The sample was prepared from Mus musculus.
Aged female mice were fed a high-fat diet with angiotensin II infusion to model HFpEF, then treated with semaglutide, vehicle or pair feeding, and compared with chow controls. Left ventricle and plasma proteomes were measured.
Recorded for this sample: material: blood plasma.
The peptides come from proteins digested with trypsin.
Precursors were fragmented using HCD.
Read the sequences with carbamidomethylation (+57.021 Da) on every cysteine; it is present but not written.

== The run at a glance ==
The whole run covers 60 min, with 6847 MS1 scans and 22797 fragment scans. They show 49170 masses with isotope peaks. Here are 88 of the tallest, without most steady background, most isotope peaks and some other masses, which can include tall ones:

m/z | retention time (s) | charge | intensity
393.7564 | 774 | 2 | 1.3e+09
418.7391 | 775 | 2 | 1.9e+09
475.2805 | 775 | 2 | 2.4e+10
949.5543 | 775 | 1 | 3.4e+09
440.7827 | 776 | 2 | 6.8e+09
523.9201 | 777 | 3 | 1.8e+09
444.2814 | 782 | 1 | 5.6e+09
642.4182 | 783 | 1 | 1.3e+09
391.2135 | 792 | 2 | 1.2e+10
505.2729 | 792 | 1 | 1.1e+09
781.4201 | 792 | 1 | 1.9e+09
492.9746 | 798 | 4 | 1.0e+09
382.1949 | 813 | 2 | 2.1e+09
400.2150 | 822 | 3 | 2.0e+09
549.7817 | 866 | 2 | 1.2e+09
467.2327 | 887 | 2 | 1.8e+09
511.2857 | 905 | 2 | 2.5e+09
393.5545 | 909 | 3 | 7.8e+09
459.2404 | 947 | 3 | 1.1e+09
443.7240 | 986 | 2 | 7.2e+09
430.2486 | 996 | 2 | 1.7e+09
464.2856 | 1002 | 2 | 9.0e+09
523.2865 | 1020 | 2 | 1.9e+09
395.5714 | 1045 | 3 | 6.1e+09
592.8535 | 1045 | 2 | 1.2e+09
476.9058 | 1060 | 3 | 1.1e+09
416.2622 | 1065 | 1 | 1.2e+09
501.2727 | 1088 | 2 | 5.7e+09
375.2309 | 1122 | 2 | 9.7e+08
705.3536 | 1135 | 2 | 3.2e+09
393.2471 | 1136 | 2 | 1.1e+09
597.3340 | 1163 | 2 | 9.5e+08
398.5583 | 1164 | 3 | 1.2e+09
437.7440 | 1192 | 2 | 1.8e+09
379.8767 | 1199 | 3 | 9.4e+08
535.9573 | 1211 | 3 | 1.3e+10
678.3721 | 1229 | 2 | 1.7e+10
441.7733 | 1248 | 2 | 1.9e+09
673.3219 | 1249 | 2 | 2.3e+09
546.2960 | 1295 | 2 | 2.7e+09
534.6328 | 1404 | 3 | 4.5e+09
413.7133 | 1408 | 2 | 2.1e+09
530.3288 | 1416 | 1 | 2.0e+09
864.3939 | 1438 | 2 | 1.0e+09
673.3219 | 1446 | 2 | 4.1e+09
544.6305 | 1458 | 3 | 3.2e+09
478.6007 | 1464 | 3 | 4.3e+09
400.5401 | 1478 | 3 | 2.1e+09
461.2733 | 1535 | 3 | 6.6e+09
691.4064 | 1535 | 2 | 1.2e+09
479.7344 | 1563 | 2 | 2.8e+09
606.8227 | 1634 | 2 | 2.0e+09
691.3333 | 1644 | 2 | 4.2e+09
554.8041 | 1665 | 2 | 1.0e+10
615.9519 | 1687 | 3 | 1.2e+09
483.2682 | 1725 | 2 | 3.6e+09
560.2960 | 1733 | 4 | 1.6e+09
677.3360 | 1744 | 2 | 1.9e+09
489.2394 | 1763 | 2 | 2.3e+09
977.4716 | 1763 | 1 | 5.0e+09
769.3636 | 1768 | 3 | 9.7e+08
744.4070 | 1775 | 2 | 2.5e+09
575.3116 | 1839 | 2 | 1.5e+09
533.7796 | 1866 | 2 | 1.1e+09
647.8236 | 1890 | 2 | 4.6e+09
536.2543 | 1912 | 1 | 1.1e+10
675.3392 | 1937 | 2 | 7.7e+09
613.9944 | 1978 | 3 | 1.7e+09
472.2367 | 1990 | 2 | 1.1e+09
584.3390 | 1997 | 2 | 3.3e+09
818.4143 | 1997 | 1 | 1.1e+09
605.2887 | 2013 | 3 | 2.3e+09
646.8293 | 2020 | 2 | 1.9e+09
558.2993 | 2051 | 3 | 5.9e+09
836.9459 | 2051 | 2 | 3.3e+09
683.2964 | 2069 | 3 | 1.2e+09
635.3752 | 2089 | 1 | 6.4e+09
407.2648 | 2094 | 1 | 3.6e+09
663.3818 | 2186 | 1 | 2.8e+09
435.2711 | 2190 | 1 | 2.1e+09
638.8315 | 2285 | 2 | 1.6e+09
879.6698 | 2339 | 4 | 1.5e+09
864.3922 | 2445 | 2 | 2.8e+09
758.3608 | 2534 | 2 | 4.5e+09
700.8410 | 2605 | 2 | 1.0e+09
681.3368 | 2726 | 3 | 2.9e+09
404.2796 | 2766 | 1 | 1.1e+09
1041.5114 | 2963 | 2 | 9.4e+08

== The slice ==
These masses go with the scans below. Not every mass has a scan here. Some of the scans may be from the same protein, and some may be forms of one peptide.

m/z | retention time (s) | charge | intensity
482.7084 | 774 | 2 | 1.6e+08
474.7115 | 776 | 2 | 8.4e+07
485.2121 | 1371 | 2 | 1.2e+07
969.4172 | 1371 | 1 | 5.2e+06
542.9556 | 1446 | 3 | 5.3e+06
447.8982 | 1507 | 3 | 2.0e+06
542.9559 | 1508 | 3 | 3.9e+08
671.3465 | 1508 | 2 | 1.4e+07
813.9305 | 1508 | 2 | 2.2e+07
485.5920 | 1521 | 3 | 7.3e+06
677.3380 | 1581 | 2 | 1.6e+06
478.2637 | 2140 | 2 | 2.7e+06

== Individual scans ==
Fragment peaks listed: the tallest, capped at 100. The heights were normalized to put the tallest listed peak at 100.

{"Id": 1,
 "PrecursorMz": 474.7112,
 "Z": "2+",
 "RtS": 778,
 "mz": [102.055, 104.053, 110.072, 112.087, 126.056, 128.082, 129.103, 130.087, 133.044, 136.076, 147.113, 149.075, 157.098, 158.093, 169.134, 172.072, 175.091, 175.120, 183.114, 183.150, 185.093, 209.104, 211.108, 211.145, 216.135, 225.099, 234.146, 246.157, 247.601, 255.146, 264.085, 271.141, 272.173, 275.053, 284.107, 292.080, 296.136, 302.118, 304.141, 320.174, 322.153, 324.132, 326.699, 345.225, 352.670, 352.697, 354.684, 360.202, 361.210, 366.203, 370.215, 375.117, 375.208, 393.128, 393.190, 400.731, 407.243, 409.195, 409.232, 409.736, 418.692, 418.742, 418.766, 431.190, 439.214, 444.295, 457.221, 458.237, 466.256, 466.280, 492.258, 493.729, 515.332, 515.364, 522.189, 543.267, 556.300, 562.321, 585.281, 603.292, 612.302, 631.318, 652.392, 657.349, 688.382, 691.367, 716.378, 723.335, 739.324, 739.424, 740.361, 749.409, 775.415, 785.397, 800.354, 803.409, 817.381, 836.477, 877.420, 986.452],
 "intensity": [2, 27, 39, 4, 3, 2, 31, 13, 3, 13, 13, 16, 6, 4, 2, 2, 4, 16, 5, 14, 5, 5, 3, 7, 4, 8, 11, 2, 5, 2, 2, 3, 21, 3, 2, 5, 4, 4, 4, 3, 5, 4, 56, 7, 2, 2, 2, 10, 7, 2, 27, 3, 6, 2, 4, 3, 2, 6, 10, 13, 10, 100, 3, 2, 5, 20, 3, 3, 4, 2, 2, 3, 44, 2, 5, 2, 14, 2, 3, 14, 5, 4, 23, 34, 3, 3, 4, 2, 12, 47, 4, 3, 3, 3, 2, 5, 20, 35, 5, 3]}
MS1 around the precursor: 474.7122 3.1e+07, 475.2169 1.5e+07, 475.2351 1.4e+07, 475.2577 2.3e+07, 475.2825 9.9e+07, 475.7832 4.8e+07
Top candidate: MCTFHPR
Posterior probability: 99%
Source protein: Plasma kallikrein (Klkb1, P26262)
Peak assignments: imm. H at 110.072; y5 at 657.349; imm. M at 104.053; y2 at 272.173; y6 at 817.381; y1 at 175.120; y4 at 556.300; y3 at 409.232; y6++ at 409.195; b2 at 292.080; b4-H2O at 522.189; y1-NH3 at 158.093; imm. R-NH3 at 112.087; imm. C(cam) at 133.044; y5-H2O++ at 320.174; b3-H2O at 375.117; y2-NH3 at 255.146; y6-NH3 at 800.354; a2 at 264.085; b3 at 393.128
Likely also present: IPSHAVVAR (2+, m/z 475.28): b2 at 211.145; y2 at 246.157; y3 at 345.225; y4 at 444.295; y5 at 515.332; y6 at 652.392; y7 at 739.424; y8 at 836.477

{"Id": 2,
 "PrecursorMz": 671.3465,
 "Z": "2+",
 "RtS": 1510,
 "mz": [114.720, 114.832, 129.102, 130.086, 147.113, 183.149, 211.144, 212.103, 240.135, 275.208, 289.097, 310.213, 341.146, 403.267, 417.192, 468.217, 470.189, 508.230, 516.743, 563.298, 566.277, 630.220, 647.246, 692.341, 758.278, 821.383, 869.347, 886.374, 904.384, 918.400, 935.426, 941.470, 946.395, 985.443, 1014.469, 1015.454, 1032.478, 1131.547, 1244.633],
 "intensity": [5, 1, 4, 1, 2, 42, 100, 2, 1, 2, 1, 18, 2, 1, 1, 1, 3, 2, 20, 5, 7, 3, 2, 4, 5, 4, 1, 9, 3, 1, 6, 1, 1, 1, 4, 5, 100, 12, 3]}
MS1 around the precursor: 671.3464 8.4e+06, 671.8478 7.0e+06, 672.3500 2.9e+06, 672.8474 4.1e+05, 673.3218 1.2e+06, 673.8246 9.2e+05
Top candidate: PLVPNEECQKK
Posterior probability: 99%
Source protein: Plasma kallikrein (Klkb1, P26262)
Peak assignments: y8 at 1032.478; b2 at 211.144; a2 at 183.149; y8++ at 516.743; b3 at 310.213; y9 at 1131.547; y9++ at 566.277; y7 at 935.426; y8-NH3 at 1015.454; y4 at 563.298; int. PNEECQ at 758.278; y1-H2O at 129.102; y6 at 821.383; y5 at 692.341; y8-H2O at 1014.469; int. PNEE at 470.189; y10 at 1244.633; int. PNEEC at 630.220; y1 at 147.113; int. PNE at 341.146; int. PN at 212.103; y8-NH3++ at 508.230; y2 at 275.208; int. CQ at 289.097; y3 at 403.267; int. CQK at 417.192; y7-NH3 at 918.400; y1-NH3 at 130.086; y7++ at 468.217

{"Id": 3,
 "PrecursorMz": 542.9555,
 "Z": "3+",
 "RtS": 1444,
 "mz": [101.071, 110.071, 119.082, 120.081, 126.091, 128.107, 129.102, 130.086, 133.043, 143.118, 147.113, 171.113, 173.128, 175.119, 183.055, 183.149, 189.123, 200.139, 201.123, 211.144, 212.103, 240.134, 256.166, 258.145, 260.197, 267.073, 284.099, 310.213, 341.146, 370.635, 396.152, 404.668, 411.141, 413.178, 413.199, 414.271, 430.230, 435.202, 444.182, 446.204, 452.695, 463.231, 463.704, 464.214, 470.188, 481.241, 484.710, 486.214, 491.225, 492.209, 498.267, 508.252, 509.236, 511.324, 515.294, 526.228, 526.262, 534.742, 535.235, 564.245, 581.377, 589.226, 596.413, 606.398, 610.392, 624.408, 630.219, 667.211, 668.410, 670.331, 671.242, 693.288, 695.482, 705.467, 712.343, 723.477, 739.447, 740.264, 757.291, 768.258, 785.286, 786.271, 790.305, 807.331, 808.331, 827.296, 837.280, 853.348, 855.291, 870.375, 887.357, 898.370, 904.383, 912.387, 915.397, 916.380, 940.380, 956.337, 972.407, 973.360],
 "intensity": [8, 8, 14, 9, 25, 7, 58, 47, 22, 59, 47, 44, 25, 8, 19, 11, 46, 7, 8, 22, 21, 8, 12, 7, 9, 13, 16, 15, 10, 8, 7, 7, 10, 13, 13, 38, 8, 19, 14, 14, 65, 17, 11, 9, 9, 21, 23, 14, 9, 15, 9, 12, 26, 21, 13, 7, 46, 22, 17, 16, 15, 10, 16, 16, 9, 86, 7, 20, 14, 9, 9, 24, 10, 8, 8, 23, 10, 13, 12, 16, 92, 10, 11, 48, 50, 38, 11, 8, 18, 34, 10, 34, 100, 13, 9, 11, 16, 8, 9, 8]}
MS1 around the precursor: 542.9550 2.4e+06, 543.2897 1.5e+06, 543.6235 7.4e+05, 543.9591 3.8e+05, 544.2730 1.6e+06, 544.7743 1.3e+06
Top candidate: KATIPLVPNEECQK
Posterior probability: 99%
Source protein: Plasma kallikrein (Klkb1, P26262)
Peak assignments: y7 at 904.383; b6 at 624.408; y7++ at 452.695; y1-H2O at 129.102; y6 at 807.331; y1 at 147.113; y1-NH3 at 130.086; b4 at 414.271; y5 at 693.288; b7 at 723.477; imm. C(cam) at 133.043; b5 at 511.324; y3 at 435.202; b6-H2O at 606.398; y4 at 564.245; a6 at 596.413; int. PLV at 310.213; y7-NH3++ at 444.182; b5++ at 256.166; y6-NH3 at 790.305; int. PNE at 341.146; a7 at 695.482; y7-NH3 at 887.357; int. PNEE at 470.188; imm. Q at 101.071; b7-H2O at 705.467; b2 at 200.139; y2-NH3 at 258.145; int. PNEEC at 630.219

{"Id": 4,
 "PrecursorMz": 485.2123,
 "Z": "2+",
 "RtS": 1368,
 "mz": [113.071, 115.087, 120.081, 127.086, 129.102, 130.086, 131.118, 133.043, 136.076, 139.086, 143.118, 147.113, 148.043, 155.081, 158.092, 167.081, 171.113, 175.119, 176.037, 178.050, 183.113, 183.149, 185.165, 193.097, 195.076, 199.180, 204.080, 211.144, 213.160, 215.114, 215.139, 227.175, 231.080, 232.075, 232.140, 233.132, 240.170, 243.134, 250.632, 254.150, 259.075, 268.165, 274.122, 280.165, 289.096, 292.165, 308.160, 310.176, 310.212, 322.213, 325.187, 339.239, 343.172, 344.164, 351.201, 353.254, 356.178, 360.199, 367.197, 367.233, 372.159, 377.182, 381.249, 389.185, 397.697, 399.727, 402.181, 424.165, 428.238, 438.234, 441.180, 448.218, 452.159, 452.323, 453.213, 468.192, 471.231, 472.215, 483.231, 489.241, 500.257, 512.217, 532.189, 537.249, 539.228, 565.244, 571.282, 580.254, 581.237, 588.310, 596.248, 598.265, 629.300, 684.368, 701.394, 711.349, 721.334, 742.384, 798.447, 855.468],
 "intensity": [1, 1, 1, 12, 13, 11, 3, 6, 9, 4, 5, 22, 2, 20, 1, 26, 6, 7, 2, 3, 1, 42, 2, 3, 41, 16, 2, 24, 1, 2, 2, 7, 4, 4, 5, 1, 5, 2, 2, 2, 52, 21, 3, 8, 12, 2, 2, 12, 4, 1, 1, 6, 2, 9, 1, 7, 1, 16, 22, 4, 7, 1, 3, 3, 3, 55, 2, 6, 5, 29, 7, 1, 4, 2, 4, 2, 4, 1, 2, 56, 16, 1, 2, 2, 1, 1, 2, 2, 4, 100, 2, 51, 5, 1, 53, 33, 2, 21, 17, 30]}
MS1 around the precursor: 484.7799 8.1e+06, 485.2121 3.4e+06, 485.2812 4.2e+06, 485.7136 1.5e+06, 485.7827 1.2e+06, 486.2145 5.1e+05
Top candidate: (-17.03)-QM(+15.99)ICAGYK
Posterior probability: 99%
Source protein: Plasma kallikrein (Klkb1, P26262)
Peak assignments: b2 at 259.075; y5 at 598.265; b2-CH4SO at 195.076; y6 at 711.349; y4 at 438.234; y3 at 367.197; y1 at 147.113; y1-H2O at 129.102; int. CAG at 289.096; y2 at 310.176; y1-NH3 at 130.086; imm. Y at 136.076; a3 at 344.164; b3 at 372.159; imm. C(cam) at 133.043; y5-NH3 at 581.237; int. CAGY at 452.159; a2 at 231.080; prec-CH4SO++ at 453.213; int. ICAG at 402.181; b4-CH4SO at 468.192; b3-CH4SO at 308.160; b6-CH4SO at 596.248; b4 at 532.189; y2-H2O at 292.165; y6++ at 356.178; b5-CH4SO at 539.228

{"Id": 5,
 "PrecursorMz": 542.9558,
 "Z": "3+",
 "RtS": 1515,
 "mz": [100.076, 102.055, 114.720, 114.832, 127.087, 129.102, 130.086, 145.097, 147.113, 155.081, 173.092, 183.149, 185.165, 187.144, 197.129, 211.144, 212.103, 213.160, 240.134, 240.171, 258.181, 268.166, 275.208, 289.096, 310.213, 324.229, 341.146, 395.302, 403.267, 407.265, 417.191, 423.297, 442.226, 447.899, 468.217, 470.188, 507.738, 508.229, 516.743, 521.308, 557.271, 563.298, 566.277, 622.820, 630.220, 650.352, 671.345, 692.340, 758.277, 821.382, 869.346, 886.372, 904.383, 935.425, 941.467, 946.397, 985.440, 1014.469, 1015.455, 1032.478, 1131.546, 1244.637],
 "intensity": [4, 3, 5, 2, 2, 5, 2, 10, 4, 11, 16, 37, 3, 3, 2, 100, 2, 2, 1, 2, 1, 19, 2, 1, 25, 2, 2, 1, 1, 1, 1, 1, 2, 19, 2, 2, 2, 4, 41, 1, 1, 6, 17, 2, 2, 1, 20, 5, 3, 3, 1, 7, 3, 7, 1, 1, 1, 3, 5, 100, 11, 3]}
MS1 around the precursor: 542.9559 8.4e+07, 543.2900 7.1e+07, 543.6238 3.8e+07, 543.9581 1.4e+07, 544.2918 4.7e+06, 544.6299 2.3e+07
Against scan 2, this peptide measures about 285.17 Da heavier. The two peak together, so the shorter may have broken off the longer in the ion source. Shared peaks include scan 2's y6, y7, y7++, y8, y8++, y9, y9++ and y10.
Top candidate: ATIPLVPNEECQKK
Posterior probability: 99%
Source protein: Plasma kallikrein (Klkb1, P26262)
Peak assignments: int. IP at 211.144; y8 at 1032.478; y8++ at 516.743; int. IP-CO at 183.149; int. PLV at 310.213; y11++ at 671.345; y11+++ at 447.899; b3-H2O at 268.166; y9++ at 566.277; b2 at 173.092; b2-H2O at 155.081; y9 at 1131.546; a2 at 145.097; y7 at 935.425; y4 at 563.298; y5 at 692.340; y1-H2O at 129.102; y8-NH3 at 1015.455; y1 at 147.113; y8-NH3++ at 508.229; y6 at 821.382; int. PNEECQ at 758.277; y10 at 1244.637; y8-H2O at 1014.469; int. LV-CO at 185.165; imm. E at 102.055; int. PN at 212.103; int. PNEE at 470.188; y2 at 275.208; int. PNE at 341.146; int. IPL at 324.229; y10++ at 622.820; int. VP at 197.129; y1-NH3 at 130.086; y7++ at 468.217; int. LV at 213.160; y8-H2O++ at 507.738; int. PNEEC at 630.220; int. CQ at 289.096; y3 at 403.267; int. CQK at 417.191; int. IPLV at 423.297; a3 at 258.181; int. PLVPNE at 650.352; int. PLVPN at 521.308; y9-H2O++ at 557.271; int. PLVP at 407.265

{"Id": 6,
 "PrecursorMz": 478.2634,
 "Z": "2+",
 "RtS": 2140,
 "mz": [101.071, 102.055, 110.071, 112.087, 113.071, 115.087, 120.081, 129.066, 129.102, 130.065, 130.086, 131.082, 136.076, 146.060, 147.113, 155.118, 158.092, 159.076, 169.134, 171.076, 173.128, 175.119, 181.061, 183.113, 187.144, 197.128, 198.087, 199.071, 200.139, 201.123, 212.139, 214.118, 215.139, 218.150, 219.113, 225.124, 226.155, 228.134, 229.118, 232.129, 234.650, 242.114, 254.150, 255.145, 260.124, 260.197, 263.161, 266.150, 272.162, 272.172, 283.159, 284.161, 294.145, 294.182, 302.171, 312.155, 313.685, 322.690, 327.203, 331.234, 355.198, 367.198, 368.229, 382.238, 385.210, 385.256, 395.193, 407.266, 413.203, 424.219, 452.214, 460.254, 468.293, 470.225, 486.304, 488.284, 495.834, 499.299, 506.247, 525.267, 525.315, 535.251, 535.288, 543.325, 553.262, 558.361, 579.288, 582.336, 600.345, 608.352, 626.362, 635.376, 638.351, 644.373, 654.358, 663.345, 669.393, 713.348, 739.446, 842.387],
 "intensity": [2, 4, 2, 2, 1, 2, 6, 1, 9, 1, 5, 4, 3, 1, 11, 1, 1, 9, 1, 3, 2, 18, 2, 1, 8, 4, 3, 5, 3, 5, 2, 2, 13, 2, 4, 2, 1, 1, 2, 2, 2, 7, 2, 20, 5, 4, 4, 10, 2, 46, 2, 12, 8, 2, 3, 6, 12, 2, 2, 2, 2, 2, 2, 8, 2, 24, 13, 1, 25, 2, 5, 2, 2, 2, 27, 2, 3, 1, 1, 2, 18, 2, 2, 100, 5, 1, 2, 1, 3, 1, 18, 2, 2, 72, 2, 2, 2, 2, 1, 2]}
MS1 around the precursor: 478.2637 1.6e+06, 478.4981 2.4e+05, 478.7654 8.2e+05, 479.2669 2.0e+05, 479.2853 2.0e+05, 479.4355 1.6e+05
Top candidate: ES(-18.01)ITGTLPR
Posterior probability: 50%
Could also be: E(-18.01)SITGTLPR, probability 35%
The site of the modification is ambiguous.
Source protein: Plasma kallikrein (Klkb1, P26262)
Peak assignments for the first candidate: y5 at 543.325; y6 at 644.373; y2 at 272.172; y4 at 486.304; b4 at 413.203; y3 at 385.256; y2-NH3 at 255.145; y6-H2O at 626.362; y1 at 175.119; y5-H2O at 525.315; b4-H2O at 395.193; int. IT at 215.139; a3 at 284.161; y6-H2O++ at 313.685; int. TG at 159.076; b3-H2O at 294.145; int. IT-CO at 187.144; int. TGT-H2O at 242.114; b3 at 312.155; int. TGT at 260.124; b6-H2O at 553.262; b5-H2O at 452.214; b2 at 199.071; y5-H2O++ at 263.161; int. TG-CO at 131.082; a1 at 102.055; int. IT-H2O at 197.128; a2 at 171.076; a4 at 385.210; y4-H2O++ at 234.650; b2-H2O at 181.061; b5 at 470.225; int. ITG-H2O at 254.150; imm. R-NH3 at 112.087; y4-H2O at 468.293; y6++ at 322.690; y3-NH3 at 368.229; int. ITG at 272.162; y1-NH3 at 158.092; int. S(-18.01)I-CO at 155.118; y7-H2O at 739.446; int. S(-18.01)I at 183.113

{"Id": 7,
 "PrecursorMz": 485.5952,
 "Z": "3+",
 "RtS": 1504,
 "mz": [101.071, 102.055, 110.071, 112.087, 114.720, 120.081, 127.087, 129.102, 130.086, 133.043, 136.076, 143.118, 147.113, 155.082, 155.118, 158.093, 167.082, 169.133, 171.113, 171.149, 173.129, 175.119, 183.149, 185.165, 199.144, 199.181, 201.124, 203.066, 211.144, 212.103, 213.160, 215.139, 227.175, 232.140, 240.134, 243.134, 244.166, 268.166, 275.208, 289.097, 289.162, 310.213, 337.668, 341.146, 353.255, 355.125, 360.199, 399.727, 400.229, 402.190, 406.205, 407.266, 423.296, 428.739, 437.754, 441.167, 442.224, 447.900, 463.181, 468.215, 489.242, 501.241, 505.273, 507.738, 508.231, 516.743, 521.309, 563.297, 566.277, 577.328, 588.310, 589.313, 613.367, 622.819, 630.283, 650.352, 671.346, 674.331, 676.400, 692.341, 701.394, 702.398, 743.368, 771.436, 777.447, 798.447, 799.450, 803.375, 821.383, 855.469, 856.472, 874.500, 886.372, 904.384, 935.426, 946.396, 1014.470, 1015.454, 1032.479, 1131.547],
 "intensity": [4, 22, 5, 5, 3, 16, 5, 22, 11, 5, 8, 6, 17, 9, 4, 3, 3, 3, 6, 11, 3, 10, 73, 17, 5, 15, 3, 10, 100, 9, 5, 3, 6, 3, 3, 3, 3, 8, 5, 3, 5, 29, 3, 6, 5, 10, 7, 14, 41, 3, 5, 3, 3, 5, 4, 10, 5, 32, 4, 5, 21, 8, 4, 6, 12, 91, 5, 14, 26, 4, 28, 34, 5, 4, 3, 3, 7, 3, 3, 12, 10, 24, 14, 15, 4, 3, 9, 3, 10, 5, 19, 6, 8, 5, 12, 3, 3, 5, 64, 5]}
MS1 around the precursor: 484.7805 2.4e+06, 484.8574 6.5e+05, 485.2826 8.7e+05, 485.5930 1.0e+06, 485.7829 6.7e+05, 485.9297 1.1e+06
Relative to scan 2, the neutral mass is about 113.09 Da heavier. The peaks in common include scan 2's y5, y6, y7, y7++, y8, y8++, y9 and y9++. Shifted by that mass: that scan's b3 to 423.296 (b4 here).
Top candidate: IPLVPNEECQKK
Posterior probability: 99%
Source protein: Plasma kallikrein (Klkb1, P26262)
Peak assignments: b2 at 211.144; y8++ at 516.743; a2 at 183.149; y8 at 1032.479; y11+++ at 447.900; int. PLV at 310.213; y9++ at 566.277; y1-H2O at 129.102; imm. E at 102.055; y1 at 147.113; int. LV-CO at 185.165; y4 at 563.297; y7 at 935.426; y8-NH3++ at 508.231; y5 at 692.341; y1-NH3 at 130.086; y6 at 821.383; int. PN at 212.103; y11++ at 671.346; int. PNE at 341.146; y8-H2O++ at 507.738; int. LV at 213.160; imm. C(cam) at 133.043; y9 at 1131.547; y8-NH3 at 1015.454; y2 at 275.208; int. PLVPN at 521.309; y7++ at 468.215; imm. Q at 101.071; y10++ at 622.819; b4 at 423.296; y6-H2O at 803.375; y5-H2O++ at 337.668; y5-H2O at 674.331; int. PLVP at 407.266; int. PLVPNE at 650.352; y8-H2O at 1014.470; int. CQ at 289.097; y6-H2O++ at 402.190

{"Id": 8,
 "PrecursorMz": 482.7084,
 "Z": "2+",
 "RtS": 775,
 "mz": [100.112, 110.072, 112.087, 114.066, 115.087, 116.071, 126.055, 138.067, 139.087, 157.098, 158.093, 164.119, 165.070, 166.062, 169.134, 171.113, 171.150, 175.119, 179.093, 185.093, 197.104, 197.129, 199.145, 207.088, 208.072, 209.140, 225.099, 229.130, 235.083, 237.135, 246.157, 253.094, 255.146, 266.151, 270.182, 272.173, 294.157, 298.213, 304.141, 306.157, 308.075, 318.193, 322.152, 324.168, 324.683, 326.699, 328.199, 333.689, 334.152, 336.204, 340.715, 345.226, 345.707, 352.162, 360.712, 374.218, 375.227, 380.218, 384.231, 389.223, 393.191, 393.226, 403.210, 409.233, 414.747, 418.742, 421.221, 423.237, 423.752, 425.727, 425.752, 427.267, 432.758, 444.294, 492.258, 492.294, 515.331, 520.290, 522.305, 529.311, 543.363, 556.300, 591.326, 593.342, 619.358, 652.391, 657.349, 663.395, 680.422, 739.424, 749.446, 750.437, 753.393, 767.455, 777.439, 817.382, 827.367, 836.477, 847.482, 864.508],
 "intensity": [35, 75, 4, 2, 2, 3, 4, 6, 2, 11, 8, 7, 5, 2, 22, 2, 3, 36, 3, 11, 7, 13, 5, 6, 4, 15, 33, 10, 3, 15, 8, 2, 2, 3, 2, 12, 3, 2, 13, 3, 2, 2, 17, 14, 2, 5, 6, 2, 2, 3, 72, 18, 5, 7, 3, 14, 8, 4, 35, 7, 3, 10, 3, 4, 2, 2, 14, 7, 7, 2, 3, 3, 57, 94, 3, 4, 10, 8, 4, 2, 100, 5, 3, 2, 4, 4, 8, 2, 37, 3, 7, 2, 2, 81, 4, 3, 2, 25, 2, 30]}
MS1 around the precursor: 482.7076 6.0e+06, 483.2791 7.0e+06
Compared with scan 1, this peptide measures about 15.99 Da heavier. The peaks in common include scan 1's y1, y2, y3, y4, y5 and y6. Moved by the same mass: scan 1's b2 to 308.075.
Top candidate: M(+15.99)CTFHPR
Posterior probability: 90%
Source protein: Plasma kallikrein (Klkb1, P26262)
Peak assignments: imm. H at 110.072; y1 at 175.119; y2 at 272.173; y1-NH3 at 158.093; y5 at 657.349; y4 at 556.300; y3 at 409.233; imm. R-NH3 at 112.087; y6 at 817.382; b2 at 308.075; y2-NH3 at 255.146

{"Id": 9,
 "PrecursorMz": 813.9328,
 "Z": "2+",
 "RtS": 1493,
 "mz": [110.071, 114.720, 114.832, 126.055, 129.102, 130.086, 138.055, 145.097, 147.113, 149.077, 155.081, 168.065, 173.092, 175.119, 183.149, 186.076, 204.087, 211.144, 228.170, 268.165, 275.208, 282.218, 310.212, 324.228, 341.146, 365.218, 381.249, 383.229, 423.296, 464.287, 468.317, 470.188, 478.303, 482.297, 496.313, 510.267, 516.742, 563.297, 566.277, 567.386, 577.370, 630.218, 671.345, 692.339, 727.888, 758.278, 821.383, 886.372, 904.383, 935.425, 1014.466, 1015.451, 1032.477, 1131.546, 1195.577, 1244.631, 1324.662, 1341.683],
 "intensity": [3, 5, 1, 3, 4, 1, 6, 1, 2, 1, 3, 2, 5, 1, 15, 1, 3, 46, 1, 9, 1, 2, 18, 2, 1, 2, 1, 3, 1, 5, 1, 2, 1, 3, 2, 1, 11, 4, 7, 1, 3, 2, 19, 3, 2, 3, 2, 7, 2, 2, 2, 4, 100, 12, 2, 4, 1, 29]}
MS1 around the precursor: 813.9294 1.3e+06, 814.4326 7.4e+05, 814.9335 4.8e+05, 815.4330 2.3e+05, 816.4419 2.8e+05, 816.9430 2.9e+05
Same neutral mass as scan 5, at another charge and at about the same time. Recurring here: that scan's y6, y7, y8, y8++, y9, y9++, y10 and y11++.
Top candidate: ATIPLVPNEECQKK
Posterior probability: 99%
Source protein: Plasma kallikrein (Klkb1, P26262)
Peak assignments: y8 at 1032.477; int. IP at 211.144; y11 at 1341.683; y11++ at 671.345; int. PLV at 310.212; int. IP-CO at 183.149; y9 at 1131.546; y8++ at 516.742; b3-H2O at 268.165; y9++ at 566.277; b2 at 173.092; y10 at 1244.631; y4 at 563.297; y1-H2O at 129.102; y8-NH3 at 1015.451; b4 at 383.229; y5 at 692.339; int. PNEECQ at 758.278; b6-H2O at 577.370; b2-H2O at 155.081; y7 at 935.425; y6 at 821.383; y8-H2O at 1014.466; int. IPL at 324.228; y1 at 147.113; int. PNEE at 470.188; y12++ at 727.888; b4-H2O at 365.218; int. PNEEC at 630.218; b5 at 496.313; b5-H2O at 478.303; a5 at 468.317; int. PNE at 341.146; int. IPLV at 423.296; a2 at 145.097; y2 at 275.208; y1-NH3 at 130.086; y11-NH3 at 1324.662

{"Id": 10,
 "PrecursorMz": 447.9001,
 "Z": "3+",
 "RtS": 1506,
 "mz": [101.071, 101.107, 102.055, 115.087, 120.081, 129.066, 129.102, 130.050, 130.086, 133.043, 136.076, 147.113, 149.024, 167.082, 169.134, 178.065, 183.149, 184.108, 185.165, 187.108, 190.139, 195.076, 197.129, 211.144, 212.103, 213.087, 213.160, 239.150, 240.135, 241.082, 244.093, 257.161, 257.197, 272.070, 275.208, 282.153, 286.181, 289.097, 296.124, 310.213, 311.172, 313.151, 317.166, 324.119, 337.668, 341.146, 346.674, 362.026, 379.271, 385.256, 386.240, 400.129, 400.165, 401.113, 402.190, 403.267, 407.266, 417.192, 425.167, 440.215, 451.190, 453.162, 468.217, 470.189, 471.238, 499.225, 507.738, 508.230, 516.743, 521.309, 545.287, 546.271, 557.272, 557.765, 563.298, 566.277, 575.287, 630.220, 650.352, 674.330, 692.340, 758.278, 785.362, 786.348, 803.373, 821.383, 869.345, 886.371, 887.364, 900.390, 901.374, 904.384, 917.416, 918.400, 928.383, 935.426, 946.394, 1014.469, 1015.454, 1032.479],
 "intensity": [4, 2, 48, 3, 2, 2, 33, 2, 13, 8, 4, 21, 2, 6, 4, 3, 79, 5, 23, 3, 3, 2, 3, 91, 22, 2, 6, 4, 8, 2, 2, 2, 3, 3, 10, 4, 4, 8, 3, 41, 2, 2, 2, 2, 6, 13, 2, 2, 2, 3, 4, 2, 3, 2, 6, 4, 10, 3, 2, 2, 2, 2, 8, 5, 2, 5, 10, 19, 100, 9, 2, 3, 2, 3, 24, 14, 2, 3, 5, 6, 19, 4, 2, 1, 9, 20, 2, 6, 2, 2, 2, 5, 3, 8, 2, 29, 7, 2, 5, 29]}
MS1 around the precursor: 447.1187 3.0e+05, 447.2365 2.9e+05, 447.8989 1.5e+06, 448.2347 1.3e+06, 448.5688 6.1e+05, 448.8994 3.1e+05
Same neutral mass as scan 2, at another charge and at about the same time. Shared peaks include scan 2's y4, y5, y6, y7, y7++, y8, y8++ and y9++.
Top candidate: PLVPNEECQKK
Posterior probability: 99%
Source protein: Plasma kallikrein (Klkb1, P26262)
Peak assignments: y8++ at 516.743; b2 at 211.144; a2 at 183.149; imm. E at 102.055; b3 at 310.213; y1-H2O at 129.102; y7 at 935.426; y8 at 1032.479; y4 at 563.298; int. LV-CO at 185.165; int. PN at 212.103; y1 at 147.113; y6 at 821.383; y8-NH3++ at 508.230; y5 at 692.340; y9++ at 566.277; int. PNE at 341.146; y1-NH3 at 130.086; y2 at 275.208; b4 at 407.266; y8-H2O++ at 507.738; y6-H2O at 803.373; b5 at 521.309; imm. C(cam) at 133.043; int. CQ at 289.097; y7++ at 468.217; y7-NH3 at 918.400; y5-H2O++ at 337.668; y5-H2O at 674.330; int. LV at 213.160; y6-H2O++ at 402.190; y8-NH3 at 1015.454; int. PN-CO at 184.108; int. PNEE at 470.189; b6 at 650.352; int. PNEECQ at 758.278; y4++ at 282.153; imm. Q at 101.071; int. VP-CO at 169.134; y3 at 403.267; y3-NH3 at 386.240; y4-NH3 at 546.271; y3-H2O at 385.256; y7-H2O at 917.416; y2-H2O at 257.197; y9-NH3++ at 557.765; int. PNEEC at 630.220; int. CQK at 417.192; int. VP at 197.129; y8-H2O at 1014.469; int. QK at 257.161; a4 at 379.271; int. NE at 244.093; int. VPN at 311.172; y4-H2O at 545.287; y5++ at 346.674; imm. K at 101.107; int. VPNE at 440.215; y9-H2O++ at 557.272

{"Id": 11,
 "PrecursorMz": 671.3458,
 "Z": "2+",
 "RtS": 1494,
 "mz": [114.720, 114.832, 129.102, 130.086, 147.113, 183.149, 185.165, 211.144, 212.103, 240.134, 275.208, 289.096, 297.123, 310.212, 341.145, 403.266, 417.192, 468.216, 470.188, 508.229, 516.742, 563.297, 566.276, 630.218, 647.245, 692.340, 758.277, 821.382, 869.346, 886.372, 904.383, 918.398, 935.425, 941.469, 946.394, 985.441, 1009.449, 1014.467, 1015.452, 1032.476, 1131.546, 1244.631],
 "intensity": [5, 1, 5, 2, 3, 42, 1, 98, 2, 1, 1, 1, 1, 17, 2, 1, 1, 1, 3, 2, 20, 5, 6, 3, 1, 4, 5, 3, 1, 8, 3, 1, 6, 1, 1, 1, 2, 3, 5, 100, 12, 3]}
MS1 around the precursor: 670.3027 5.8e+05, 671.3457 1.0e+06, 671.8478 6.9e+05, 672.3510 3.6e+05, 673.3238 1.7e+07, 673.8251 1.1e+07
The same precursor as scan 2 and at about the same time. Shared peaks include that scan's y6, y7, y7++, y8, y8++, y9, y9++ and y10.
Top candidate: PLVPNEECQKK
Posterior probability: 99%
Source protein: Plasma kallikrein (Klkb1, P26262)
Peak assignments: y8 at 1032.476; b2 at 211.144; a2 at 183.149; y8++ at 516.742; b3 at 310.212; y9 at 1131.546; y9++ at 566.276; y7 at 935.425; y8-NH3 at 1015.452; y4 at 563.297; y1-H2O at 129.102; int. PNEECQ at 758.277; y5 at 692.340; y6 at 821.382; y8-H2O at 1014.467; y1 at 147.113; int. PNEE at 470.188; y10 at 1244.631; int. PNEEC at 630.218; y8-NH3++ at 508.229; int. PNE at 341.145; int. PN at 212.103; y1-NH3 at 130.086; y2 at 275.208; int. CQ at 289.096; y3 at 403.266; y7-NH3 at 918.398; y7++ at 468.216; int. CQK at 417.192

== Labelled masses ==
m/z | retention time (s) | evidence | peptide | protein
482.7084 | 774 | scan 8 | M(+15.99)CTFHPR | Klkb1
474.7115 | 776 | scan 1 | MCTFHPR | Klkb1
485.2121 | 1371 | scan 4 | (-17.03)-QM(+15.99)ICAGYK | Klkb1
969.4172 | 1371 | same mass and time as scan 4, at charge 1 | (-17.03)-QM(+15.99)ICAGYK | Klkb1
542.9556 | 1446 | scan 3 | KATIPLVPNEECQK | Klkb1
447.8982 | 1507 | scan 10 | PLVPNEECQKK | Klkb1
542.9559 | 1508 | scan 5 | ATIPLVPNEECQKK | Klkb1
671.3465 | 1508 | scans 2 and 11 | PLVPNEECQKK | Klkb1
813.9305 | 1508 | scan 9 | ATIPLVPNEECQKK | Klkb1
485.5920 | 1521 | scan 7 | IPLVPNEECQKK | Klkb1
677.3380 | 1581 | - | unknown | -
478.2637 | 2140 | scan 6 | ES(-18.01)ITGTLPR (site uncertain) | Klkb1

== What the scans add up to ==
- Scans 1, 2, 3, 4, 5, 6, 7, 8, 9, 10 and 11: 7 peptides of Plasma kallikrein (Klkb1, P26262). These scans cover residues 50-56, 81-89, 537-551 and 560-567 of its 638 residues.